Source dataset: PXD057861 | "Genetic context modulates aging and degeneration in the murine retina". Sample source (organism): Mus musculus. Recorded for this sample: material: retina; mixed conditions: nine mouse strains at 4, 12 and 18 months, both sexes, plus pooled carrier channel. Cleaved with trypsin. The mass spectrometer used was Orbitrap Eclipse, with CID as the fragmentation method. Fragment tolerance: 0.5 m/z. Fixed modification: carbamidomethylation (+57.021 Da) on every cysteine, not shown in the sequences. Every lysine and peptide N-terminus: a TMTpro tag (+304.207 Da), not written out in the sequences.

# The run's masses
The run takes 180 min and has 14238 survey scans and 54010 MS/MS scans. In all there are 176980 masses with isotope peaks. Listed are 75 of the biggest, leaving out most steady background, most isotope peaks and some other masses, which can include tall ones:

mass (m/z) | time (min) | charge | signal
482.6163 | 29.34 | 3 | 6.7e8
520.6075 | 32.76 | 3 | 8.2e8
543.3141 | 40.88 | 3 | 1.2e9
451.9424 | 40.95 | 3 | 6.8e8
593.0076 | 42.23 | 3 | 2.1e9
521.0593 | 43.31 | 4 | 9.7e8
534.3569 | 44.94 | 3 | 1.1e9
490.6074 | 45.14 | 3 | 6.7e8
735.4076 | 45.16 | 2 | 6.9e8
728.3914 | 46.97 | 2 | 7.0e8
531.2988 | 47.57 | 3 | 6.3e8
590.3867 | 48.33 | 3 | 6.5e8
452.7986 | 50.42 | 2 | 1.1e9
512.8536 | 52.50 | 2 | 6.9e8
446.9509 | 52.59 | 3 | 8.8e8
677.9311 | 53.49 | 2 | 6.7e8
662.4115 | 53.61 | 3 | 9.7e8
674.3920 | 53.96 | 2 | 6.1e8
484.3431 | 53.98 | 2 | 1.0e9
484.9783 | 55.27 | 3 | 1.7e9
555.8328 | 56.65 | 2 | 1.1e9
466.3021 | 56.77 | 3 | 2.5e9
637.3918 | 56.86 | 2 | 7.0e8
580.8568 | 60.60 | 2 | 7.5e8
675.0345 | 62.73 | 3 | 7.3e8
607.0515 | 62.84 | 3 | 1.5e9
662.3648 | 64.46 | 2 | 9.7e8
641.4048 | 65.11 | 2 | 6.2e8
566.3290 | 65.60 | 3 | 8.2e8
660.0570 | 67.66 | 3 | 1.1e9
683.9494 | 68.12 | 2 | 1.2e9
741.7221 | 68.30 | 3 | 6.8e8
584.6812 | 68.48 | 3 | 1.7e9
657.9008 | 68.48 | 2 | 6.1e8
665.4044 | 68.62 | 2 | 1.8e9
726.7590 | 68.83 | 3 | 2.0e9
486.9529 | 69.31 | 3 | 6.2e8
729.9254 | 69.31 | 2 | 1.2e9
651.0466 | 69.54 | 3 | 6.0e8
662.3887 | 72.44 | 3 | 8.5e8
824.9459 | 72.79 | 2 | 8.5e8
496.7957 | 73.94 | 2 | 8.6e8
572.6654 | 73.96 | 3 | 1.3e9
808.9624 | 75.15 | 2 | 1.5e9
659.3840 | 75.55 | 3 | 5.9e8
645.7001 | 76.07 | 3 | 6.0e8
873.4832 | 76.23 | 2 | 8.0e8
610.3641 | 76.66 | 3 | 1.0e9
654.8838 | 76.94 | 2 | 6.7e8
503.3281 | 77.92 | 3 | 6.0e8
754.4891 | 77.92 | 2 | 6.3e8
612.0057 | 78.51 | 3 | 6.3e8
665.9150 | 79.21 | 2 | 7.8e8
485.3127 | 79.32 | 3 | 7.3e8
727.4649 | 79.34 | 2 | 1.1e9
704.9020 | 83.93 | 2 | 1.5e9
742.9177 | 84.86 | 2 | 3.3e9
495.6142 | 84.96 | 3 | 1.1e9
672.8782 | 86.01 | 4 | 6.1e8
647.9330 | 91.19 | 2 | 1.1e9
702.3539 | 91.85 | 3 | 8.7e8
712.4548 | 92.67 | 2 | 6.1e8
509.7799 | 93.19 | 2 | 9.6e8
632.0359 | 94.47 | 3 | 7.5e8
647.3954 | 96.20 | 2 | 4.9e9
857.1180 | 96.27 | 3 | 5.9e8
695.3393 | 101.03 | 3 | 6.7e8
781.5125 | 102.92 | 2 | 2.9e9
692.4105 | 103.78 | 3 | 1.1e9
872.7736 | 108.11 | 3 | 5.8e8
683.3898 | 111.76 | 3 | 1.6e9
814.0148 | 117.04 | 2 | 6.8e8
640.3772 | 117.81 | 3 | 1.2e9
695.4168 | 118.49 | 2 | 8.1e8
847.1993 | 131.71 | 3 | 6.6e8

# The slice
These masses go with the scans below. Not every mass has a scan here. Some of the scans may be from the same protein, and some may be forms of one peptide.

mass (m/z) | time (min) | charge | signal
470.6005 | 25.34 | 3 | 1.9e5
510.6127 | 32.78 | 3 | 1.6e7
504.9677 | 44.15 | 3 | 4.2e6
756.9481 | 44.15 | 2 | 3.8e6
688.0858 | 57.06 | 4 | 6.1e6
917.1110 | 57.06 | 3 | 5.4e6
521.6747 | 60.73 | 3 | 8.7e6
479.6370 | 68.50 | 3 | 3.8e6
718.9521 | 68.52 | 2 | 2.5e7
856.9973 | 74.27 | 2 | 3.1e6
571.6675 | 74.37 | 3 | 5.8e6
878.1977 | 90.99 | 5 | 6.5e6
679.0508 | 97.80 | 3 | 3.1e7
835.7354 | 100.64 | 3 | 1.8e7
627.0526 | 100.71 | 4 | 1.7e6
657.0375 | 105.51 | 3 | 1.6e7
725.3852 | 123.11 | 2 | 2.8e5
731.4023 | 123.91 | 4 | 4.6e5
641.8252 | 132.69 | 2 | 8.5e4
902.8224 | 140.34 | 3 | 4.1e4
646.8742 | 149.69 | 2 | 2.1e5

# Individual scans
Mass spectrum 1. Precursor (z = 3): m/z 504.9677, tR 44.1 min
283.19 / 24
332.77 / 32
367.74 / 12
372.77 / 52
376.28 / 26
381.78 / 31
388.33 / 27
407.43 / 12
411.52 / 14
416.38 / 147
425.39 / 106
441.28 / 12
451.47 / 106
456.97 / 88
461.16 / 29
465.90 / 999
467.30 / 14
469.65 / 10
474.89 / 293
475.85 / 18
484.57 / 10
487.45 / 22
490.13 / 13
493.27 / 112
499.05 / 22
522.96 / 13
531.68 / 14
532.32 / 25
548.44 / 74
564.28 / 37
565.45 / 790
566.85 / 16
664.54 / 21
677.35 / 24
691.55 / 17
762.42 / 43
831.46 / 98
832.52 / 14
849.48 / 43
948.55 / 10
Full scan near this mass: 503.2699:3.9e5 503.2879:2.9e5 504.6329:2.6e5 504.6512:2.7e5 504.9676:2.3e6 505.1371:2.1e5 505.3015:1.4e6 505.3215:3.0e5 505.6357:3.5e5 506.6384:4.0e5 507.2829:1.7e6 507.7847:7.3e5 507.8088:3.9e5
Peak labels:
283.19 y2²⁺
332.77 y3²⁺
372.77 b5-H2O²⁺
376.28 y4²⁺
381.78 b5²⁺
416.38 b6-H2O²⁺
425.39 b6²⁺
451.47 y1
465.90 b7-H2O²⁺
474.89 b7²⁺
493.27 b2
499.05 parent-H2O³⁺
548.44 y2-NH3
565.45 y2
664.54 y3
762.42 b5
831.46 b6-H2O
832.52 b6-H2O+i
849.48 b6
948.55 b7
Proposed sequence: TSPTASVNK
Conf.: 99%
From: Soluble lamin-associated protein of 75 kDa (Fam169a, Q5XG69)

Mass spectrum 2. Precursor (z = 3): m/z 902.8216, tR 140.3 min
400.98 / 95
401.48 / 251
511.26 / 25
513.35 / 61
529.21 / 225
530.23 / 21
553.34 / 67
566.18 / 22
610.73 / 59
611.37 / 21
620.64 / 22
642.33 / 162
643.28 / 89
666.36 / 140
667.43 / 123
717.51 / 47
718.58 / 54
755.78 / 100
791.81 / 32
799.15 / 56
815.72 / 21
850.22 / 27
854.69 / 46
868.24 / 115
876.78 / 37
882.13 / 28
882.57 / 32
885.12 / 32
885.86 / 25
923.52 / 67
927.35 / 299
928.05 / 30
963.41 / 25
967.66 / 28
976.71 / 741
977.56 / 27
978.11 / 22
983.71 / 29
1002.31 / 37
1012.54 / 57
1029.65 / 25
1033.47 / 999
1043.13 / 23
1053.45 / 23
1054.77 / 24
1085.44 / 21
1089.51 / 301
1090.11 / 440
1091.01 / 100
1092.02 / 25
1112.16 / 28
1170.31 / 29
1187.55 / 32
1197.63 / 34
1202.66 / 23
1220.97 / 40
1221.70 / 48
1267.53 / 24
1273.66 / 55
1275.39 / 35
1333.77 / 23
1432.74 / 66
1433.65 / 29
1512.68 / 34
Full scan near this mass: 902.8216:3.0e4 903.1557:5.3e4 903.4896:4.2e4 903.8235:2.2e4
Peak labels:
511.26 y4-H2O
529.21 y4
530.23 y4+i
553.34 b2
642.33 y5
643.28 y5+i
666.36 b3
923.52 b5
927.35 b13²⁺
976.71 b14²⁺
1033.47 b15²⁺
1089.51 b16²⁺
1333.77 b9
1432.74 b10
1433.65 b10+i
Proposed sequence: TFLPCPAELVYQEVILQPER
Conf.: 99%
From: StAR-related lipid transfer protein 3 (Stard3, Q61542)

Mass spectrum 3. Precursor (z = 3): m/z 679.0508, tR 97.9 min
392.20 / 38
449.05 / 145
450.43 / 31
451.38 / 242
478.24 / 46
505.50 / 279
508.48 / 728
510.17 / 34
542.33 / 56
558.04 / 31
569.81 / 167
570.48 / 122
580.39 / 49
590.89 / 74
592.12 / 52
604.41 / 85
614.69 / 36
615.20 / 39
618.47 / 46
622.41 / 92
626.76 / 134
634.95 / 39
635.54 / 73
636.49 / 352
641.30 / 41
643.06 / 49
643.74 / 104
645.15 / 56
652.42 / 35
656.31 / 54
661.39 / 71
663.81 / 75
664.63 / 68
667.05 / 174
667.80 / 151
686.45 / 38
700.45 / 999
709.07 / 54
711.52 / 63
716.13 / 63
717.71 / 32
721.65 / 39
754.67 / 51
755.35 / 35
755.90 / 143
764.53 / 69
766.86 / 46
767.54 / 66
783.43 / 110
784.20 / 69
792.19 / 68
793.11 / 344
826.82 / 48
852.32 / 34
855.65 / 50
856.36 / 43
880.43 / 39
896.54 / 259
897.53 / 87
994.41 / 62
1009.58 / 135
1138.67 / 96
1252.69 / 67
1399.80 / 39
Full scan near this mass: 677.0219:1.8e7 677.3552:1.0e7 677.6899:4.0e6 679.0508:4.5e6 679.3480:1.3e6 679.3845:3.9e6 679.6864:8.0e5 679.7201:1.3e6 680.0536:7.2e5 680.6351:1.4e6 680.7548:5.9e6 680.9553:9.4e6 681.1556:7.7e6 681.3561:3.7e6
Peak labels:
449.05 b5²⁺ or y5²⁺
451.38 y1
505.50 b6²⁺ or b2
508.48 y2
569.81 b7²⁺
570.48 y7²⁺
604.41 b3
626.76 b8²⁺
634.95 y8²⁺
636.49 y3
700.45 b9²⁺
755.90 b10-H2O²⁺ or b10-NH3²⁺
764.53 b10²⁺
767.54 b4
783.43 y4
793.11 b11²⁺
896.54 b5
897.53 y5
1009.58 b6
1138.67 b7
1252.69 b8
1399.80 b9
Proposed sequence: VTVYELENFQGK
Conf.: 99%
From: Beta-crystallin B3 (Crybb3, Q9JJU9)

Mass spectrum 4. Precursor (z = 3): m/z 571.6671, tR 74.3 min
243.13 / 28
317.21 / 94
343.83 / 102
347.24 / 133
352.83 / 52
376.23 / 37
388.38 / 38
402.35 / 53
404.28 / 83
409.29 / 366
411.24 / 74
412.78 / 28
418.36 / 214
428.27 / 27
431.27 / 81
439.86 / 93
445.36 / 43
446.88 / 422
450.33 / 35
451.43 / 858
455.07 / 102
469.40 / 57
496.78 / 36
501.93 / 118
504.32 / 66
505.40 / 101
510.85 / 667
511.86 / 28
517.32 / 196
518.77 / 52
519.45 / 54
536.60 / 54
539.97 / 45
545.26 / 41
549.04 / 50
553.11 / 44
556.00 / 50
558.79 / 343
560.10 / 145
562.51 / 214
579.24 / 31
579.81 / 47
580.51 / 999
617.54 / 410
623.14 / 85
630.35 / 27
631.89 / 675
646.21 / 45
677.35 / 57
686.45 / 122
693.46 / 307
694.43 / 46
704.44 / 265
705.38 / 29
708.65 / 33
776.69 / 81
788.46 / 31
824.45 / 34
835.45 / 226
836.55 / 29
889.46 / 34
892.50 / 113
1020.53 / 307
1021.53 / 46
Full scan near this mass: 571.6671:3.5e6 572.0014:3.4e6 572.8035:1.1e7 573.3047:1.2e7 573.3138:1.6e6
Peak labels:
347.24 y3²⁺
376.23 b1
409.29 b5-H2O²⁺
411.24 y4²⁺
418.36 b5²⁺
439.86 y5²⁺
446.88 b6²⁺
451.43 y1
501.93 b7-H2O²⁺
504.32 b2
505.40 y6²⁺
510.85 b7²⁺
549.04 y7²⁺
580.51 y2
617.54 b3
623.14 b9-H2O²⁺
631.89 b9²⁺
686.45 b4-H2O
693.46 y3
694.43 y3+i
704.44 b4
705.38 b4+i
835.45 b5
836.55 b5+i
892.50 b6
1020.53 b7
1021.53 b7+i
Proposed sequence: AQISMGQLEK
Conf.: 99%
From: Carbonic anhydrase 14 (Ca14, Q9WVT6)

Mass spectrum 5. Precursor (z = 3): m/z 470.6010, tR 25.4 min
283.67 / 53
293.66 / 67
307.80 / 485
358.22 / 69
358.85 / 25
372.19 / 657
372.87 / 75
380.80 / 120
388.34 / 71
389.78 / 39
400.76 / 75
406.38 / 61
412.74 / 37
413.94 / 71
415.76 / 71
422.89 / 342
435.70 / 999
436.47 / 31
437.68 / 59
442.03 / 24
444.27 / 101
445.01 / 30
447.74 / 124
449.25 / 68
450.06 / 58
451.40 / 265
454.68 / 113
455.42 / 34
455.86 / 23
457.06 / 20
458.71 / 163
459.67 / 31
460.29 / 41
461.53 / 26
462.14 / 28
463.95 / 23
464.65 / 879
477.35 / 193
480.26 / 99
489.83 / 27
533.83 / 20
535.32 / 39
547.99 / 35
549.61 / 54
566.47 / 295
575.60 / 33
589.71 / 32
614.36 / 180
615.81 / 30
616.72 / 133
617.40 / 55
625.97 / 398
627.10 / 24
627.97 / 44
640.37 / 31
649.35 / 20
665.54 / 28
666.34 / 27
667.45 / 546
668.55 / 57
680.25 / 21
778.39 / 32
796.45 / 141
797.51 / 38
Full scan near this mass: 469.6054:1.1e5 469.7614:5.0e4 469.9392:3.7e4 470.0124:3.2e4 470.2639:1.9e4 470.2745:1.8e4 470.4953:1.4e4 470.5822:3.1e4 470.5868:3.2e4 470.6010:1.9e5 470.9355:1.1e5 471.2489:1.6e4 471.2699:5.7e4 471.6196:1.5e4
Peak labels:
307.80 b3²⁺
372.19 b4²⁺
406.38 b1
422.89 b5²⁺
451.40 y1
464.65 parent-H2O³⁺
477.35 b2
480.26 b6²⁺
566.47 y2
614.36 b3
667.45 y3
668.55 y3+i
796.45 y4
797.51 y4+i
Proposed sequence: TAHETDK
Conf.: 99%
From: Chromobox protein homolog 1 (Cbx1, P83917)

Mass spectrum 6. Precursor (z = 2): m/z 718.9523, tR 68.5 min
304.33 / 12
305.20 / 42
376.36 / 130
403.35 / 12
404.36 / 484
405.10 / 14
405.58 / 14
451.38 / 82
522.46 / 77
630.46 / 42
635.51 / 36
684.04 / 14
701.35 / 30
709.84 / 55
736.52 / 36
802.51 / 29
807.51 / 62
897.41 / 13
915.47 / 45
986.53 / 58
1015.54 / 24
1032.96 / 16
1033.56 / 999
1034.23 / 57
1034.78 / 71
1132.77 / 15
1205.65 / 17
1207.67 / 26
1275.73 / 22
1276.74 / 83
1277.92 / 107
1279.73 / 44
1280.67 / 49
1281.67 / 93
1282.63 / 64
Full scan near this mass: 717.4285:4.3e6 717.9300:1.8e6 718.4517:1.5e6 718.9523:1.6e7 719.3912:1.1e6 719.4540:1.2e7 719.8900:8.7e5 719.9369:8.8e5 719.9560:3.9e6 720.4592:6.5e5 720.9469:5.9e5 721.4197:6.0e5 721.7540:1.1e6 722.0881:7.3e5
Peak labels:
376.36 a1
404.36 b1
451.38 y1
522.46 y2
630.46 b3
635.51 y3
701.35 b4
736.52 y4
802.51 b5
807.51 y5
915.47 b6
986.53 b7
1015.54 y7-H2O
1033.56 y7
Proposed sequence: VPEATLAK
Conf.: 99%
From: Soluble lamin-associated protein of 75 kDa (Fam169a, Q5XG69)

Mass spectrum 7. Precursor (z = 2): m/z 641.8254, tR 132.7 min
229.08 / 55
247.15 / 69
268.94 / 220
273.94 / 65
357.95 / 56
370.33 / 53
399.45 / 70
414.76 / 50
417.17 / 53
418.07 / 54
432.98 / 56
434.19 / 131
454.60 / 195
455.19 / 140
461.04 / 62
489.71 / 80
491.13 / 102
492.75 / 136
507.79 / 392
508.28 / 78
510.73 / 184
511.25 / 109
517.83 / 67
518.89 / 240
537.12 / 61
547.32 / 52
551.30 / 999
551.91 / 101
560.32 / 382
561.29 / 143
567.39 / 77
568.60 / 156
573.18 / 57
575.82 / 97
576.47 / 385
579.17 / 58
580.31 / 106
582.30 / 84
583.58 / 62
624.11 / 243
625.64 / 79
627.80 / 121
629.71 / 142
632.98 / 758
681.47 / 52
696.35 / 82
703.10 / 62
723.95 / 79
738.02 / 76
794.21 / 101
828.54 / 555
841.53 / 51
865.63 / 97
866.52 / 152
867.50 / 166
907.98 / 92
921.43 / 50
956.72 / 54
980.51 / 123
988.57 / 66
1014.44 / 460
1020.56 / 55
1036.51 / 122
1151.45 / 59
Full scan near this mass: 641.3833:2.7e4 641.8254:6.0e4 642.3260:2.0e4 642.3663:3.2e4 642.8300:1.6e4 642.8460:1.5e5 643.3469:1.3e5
Peak labels:
268.94 y2
455.19 y3
580.31 b3
632.98 parent-H2O²⁺
681.47 b4
828.54 b5
921.43 y7
1014.44 b6
Proposed sequence: GAFTFWSY
Conf.: 98%
From: Huntingtin-interacting protein 1-related protein (Hip1r, Q9JKY5)

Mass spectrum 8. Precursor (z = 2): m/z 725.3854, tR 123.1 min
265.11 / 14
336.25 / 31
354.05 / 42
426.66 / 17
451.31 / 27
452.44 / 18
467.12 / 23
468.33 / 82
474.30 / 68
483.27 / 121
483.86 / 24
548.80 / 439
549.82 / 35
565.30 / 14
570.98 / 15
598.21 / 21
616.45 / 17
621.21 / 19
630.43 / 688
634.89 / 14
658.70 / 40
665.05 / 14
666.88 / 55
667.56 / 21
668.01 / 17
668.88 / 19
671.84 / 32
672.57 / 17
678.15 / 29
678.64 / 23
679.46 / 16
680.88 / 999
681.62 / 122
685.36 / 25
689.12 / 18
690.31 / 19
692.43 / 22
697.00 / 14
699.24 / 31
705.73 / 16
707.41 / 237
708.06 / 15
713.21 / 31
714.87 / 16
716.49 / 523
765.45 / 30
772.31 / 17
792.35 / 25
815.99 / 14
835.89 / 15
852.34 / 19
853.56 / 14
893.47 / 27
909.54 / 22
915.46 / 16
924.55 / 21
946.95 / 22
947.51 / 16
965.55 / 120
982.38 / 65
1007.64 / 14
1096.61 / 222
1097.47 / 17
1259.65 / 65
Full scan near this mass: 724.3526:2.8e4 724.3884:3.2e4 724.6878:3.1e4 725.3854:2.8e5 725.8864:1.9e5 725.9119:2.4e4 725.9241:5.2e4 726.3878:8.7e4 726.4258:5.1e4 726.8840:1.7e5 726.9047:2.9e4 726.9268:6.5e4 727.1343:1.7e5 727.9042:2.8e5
Peak labels:
336.25 y3-H2O
354.05 y3
467.12 y4-H2O
468.33 b1
598.21 y5
685.36 y6
716.49 parent-H2O²⁺
765.45 b4
965.55 b6
982.38 y9
1096.61 b7
1097.47 b7+i
1259.65 b8
Proposed sequence: YPLSSLMYTA
Conf.: 99%
From: Soluble lamin-associated protein of 75 kDa (Fam169a, Q5XG69)

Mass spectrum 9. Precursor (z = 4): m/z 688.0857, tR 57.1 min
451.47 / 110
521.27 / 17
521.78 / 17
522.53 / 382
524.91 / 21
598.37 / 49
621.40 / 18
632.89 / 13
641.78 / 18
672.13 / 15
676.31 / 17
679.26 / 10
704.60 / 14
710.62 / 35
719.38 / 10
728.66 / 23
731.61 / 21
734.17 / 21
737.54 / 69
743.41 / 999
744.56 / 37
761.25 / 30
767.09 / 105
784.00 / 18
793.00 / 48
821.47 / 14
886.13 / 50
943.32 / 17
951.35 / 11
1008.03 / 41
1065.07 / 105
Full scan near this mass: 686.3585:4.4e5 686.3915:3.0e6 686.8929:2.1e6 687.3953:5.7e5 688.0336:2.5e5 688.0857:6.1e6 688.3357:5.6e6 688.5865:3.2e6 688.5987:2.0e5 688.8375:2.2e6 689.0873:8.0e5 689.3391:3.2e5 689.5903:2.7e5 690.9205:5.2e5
Peak labels:
451.47 y1
522.53 y2
524.91 b6²⁺
598.37 b7²⁺
793.00 b11²⁺
886.13 b13²⁺
1065.07 b16²⁺
Proposed sequence: HFQDSEFSSSQGEDENVAK
Conf.: 99%
From: Soluble lamin-associated protein of 75 kDa (Fam169a, Q5XG69)

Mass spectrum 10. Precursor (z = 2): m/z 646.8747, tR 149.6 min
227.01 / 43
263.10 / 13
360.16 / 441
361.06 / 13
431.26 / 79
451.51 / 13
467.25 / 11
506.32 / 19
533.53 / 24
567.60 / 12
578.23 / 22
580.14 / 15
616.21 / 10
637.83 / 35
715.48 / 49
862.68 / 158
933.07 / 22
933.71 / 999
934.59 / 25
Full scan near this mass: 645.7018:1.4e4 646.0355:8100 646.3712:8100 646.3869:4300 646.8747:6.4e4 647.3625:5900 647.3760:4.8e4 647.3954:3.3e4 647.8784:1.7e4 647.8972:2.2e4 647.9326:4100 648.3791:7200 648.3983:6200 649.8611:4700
Peak labels:
263.10 y2
360.16 y3
361.06 y3+i
431.26 y4
578.23 y5
637.83 parent-H2O²⁺
715.48 b4
862.68 b5
933.71 b6
934.59 b6+i
Proposed sequence: ILALFAPED
Conf.: 99%
From: Soluble lamin-associated protein of 75 kDa (Fam169a, Q5XG69)

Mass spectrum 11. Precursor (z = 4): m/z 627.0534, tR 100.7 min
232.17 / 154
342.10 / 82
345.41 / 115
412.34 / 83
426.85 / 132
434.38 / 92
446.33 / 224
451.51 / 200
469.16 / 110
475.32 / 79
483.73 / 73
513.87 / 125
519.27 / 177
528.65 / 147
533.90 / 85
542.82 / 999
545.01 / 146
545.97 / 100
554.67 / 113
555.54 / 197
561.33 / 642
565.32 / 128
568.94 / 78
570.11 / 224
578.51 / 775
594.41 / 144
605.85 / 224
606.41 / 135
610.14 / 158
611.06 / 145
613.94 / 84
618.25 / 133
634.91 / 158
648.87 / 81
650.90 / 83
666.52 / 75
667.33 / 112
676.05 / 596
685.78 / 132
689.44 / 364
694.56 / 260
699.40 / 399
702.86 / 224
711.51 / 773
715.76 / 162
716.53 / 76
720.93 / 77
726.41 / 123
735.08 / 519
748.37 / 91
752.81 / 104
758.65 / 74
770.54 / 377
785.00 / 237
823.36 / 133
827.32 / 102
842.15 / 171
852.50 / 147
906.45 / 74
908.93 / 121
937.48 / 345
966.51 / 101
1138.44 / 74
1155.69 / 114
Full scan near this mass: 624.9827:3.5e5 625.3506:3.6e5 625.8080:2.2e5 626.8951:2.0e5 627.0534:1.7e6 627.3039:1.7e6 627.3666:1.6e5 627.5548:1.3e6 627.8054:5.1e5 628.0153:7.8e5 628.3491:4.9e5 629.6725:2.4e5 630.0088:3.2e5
Peak labels:
232.17 y2
345.41 y3 or y6²⁺
426.85 y7²⁺
434.38 b1
446.33 y4
483.73 y8²⁺
519.27 y9²⁺
542.82 b6²⁺
561.33 y5
565.32 b2
578.51 b7²⁺
666.52 a3
676.05 y12²⁺
689.44 y6
699.40 b9²⁺
711.51 y13²⁺
735.08 b10²⁺
770.54 b11²⁺
785.00 y14²⁺
823.36 b4
842.15 y15²⁺
852.50 y7
906.45 y16²⁺
908.93 b13²⁺
937.48 b5
966.51 y8
1138.44 b7-NH3
1155.69 b7
Proposed sequence: EMEENFALEAANYQDTIGR
Conf.: 99%
From: Vimentin (Vim, P20152)

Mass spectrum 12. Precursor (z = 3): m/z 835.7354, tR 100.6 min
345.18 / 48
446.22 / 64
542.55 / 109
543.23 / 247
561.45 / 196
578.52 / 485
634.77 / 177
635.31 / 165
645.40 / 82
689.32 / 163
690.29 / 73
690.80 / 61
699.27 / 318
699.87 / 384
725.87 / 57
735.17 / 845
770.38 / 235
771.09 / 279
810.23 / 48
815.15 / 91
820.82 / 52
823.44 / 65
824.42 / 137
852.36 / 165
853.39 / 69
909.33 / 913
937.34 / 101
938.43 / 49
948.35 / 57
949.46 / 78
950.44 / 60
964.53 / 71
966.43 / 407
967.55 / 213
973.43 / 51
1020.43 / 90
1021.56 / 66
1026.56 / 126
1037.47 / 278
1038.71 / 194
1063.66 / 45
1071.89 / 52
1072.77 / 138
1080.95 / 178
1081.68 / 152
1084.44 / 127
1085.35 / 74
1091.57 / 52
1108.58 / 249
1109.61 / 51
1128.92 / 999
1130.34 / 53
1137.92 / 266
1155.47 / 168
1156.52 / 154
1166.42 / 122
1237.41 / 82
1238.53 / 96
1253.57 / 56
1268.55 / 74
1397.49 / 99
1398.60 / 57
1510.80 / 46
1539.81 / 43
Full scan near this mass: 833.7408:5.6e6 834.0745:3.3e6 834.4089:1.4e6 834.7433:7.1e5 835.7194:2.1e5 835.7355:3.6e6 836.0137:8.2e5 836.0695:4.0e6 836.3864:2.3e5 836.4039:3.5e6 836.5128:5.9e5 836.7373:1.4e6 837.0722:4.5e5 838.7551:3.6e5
The same neutral mass as scan 11, at another charge and at about the same time. Shared peaks include scan 11's b10²⁺, b11²⁺, b13²⁺, y4, y5, y6, y7 and y8.
Peak labels:
345.18 y3
446.22 y4
543.23 y5-H2O
561.45 y5
578.52 b7²⁺
634.77 b8²⁺
689.32 y6
699.27 b9²⁺
725.87 b10-H2O²⁺
735.17 b10²⁺
770.38 b11²⁺
823.44 b4
852.36 y7
853.39 y7+i
909.33 b13²⁺
937.34 b5
938.43 b5+i
948.35 y8-H2O
949.46 y8-NH3
950.44 y8-NH3+i
966.43 y8
967.55 y8+i
973.43 b14²⁺
1020.43 y9-NH3
1037.47 y9
1071.89 b16-H2O²⁺
1080.95 b16²⁺
1084.44 b6
1085.35 b6+i
1091.57 y10-NH3
1108.58 y10
1109.61 y10+i
1137.92 b17²⁺
1155.47 b7
1156.52 b7+i
1166.42 b18²⁺
1237.41 y11
1268.55 b8
1397.49 b9
1398.60 b9+i
1539.81 b11
Proposed sequence: EMEENFALEAANYQDTIGR
Conf.: 99%
From: Vimentin (Vim, P20152)

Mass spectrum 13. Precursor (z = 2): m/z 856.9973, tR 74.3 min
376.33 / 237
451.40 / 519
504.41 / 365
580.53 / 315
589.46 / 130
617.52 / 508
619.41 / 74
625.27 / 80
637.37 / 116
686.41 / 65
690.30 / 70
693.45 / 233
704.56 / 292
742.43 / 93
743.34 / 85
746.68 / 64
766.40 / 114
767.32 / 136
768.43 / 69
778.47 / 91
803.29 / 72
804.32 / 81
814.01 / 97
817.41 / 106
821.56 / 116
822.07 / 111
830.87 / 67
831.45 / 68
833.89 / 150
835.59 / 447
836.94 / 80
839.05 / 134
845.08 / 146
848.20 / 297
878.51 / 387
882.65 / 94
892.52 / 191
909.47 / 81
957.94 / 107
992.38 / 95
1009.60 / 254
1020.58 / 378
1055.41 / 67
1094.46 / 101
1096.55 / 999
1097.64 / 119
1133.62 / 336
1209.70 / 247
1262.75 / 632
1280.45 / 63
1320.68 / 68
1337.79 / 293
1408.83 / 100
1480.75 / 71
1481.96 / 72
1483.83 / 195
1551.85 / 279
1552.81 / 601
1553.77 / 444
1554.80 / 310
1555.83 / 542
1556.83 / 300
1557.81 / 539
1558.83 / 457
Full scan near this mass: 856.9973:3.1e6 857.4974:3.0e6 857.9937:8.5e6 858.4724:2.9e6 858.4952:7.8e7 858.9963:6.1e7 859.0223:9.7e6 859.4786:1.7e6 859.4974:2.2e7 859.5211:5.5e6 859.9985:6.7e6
Same neutral mass as scan 4, at another charge and at about the same time. Recurring here: scan 4's b3, b4, b5, b6, b7, y1, y2 and y3.
Peak labels:
376.33 b1
451.40 y1
504.41 b2
580.53 y2
589.46 a3
617.52 b3
686.41 b4-H2O
693.45 y3
704.56 b4
821.56 y4
835.59 b5
848.20 parent-H2O²⁺
878.51 y5
892.52 b6
1009.60 y6
1020.58 b7
1096.55 y7
1097.64 y7+i
1133.62 b8
1209.70 y8
1262.75 b9
1320.68 y9-NH3
1337.79 y9
Proposed sequence: AQISMGQLEK
Conf.: 99%
From: Carbonic anhydrase 14 (Ca14, Q9WVT6)

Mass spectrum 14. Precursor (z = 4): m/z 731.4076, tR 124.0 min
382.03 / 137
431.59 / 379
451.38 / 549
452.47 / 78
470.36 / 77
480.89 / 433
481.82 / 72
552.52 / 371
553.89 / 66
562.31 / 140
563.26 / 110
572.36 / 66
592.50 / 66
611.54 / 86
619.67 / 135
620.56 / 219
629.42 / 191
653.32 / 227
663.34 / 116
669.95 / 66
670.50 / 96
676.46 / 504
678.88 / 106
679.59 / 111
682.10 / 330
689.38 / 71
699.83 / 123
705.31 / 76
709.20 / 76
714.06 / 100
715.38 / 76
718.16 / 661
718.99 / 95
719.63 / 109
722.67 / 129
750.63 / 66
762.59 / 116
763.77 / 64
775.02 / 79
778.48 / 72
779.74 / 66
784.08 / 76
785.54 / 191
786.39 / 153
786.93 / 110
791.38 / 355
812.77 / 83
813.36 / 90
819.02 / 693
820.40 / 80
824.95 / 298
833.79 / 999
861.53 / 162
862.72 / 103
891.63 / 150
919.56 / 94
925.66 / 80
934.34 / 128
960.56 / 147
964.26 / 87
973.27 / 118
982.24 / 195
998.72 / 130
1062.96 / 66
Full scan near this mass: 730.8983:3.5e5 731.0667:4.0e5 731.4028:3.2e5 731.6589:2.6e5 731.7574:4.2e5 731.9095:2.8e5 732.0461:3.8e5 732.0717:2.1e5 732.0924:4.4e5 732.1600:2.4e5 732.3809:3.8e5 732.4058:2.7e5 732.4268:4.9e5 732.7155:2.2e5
Peak labels:
451.38 y1
452.47 y1+i
480.89 b7²⁺
552.52 y2
572.36 y7²⁺
592.50 b3
629.42 y8²⁺
653.32 y3
663.34 b4
676.46 b10²⁺
678.88 y9²⁺
718.16 b11-H2O²⁺
762.59 b5
763.77 b5+i
775.02 b12-H2O²⁺
784.08 b12²⁺
833.79 b13²⁺
861.53 b6
862.72 b6+i
891.63 y13-H2O²⁺ or y5-H2O
934.34 b15²⁺
960.56 b7
982.24 y14²⁺
998.72 b16-H2O²⁺
Proposed sequence: STVAVVVYDITNVNSFQQTTK
Conf.: 99%
From: Ras-related protein Rab-6A (Rab6a, P35279)

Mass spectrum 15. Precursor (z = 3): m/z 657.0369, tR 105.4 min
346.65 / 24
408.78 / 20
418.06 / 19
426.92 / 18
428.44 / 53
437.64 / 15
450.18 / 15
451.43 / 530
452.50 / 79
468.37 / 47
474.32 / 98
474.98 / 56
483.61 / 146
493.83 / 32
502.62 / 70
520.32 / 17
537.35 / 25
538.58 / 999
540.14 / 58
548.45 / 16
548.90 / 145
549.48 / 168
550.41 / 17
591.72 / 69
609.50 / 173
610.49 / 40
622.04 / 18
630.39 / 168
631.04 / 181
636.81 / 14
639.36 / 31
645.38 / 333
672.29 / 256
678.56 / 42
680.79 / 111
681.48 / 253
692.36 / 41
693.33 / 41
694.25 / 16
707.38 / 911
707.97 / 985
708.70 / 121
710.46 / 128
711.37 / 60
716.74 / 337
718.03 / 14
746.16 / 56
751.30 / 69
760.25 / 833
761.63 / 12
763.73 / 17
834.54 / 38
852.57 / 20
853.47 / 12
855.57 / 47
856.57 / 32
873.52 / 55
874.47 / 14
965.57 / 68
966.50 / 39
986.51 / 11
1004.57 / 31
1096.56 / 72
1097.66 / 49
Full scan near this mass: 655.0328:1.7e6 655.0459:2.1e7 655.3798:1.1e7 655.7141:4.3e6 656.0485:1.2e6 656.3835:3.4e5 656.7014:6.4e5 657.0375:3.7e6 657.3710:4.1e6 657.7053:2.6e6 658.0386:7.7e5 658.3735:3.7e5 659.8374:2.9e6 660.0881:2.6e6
Against scan 8, the neutral mass is about 519.33 Da heavier. The peaks in common include scan 8's b1, b6 and b7. Shifted by that mass: scan 8's y3 to 873.52 (y5 here).
Peak labels:
451.43 y1
452.50 y1+i
468.37 b1
474.32 b6-H2O²⁺
483.61 b6²⁺
537.35 a2
538.58 y2
548.90 b7²⁺
609.50 y3
610.49 y3+i
630.39 b8²⁺
678.56 b3
680.79 b9²⁺
707.38 b10-H2O²⁺
710.46 y4
711.37 y4+i
716.74 b10²⁺
760.25 b11²⁺
834.54 b5-H2O
855.57 y5-H2O
873.52 y5
874.47 y5+i
965.57 b6
966.50 b6+i
1004.57 y6
1096.56 b7
1097.66 b7+i
Proposed sequence: YPLSSLMYTASK
Conf.: 99%
From: Soluble lamin-associated protein of 75 kDa (Fam169a, Q5XG69)

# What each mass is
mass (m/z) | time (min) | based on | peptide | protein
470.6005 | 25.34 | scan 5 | TAHETDK | Cbx1
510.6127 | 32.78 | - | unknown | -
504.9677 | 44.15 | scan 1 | TSPTASVNK | Fam169a
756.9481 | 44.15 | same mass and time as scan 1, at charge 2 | TSPTASVNK | Fam169a
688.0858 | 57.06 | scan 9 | HFQDSEFSSSQGEDENVAK | Fam169a
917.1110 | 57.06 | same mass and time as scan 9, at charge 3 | HFQDSEFSSSQGEDENVAK | Fam169a
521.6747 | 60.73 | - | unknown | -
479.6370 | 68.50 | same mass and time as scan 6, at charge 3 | VPEATLAK | Fam169a
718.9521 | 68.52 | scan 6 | VPEATLAK | Fam169a
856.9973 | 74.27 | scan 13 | AQISMGQLEK | Ca14
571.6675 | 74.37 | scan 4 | AQISMGQLEK | Ca14
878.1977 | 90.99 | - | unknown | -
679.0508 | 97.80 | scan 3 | VTVYELENFQGK | Crybb3
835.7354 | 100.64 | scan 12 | EMEENFALEAANYQDTIGR | Vim
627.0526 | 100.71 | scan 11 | EMEENFALEAANYQDTIGR | Vim
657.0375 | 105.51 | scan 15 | YPLSSLMYTASK | Fam169a
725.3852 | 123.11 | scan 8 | YPLSSLMYTA | Fam169a
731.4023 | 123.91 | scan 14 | STVAVVVYDITNVNSFQQTTK | Rab6a
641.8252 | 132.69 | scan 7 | GAFTFWSY | Hip1r
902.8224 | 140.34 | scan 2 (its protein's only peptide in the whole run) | TFLPCPAELVYQEVILQPER | Stard3 (rests on one peptide)
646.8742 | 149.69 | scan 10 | ILALFAPED | Fam169a

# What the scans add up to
- Scans 1, 6, 8, 9, 10 and 15: 6 peptides of Soluble lamin-associated protein of 75 kDa (Fam169a, Q5XG69). These scans cover residues 66-74, 215-226, 339-366 and 478-485 of its 665 residues.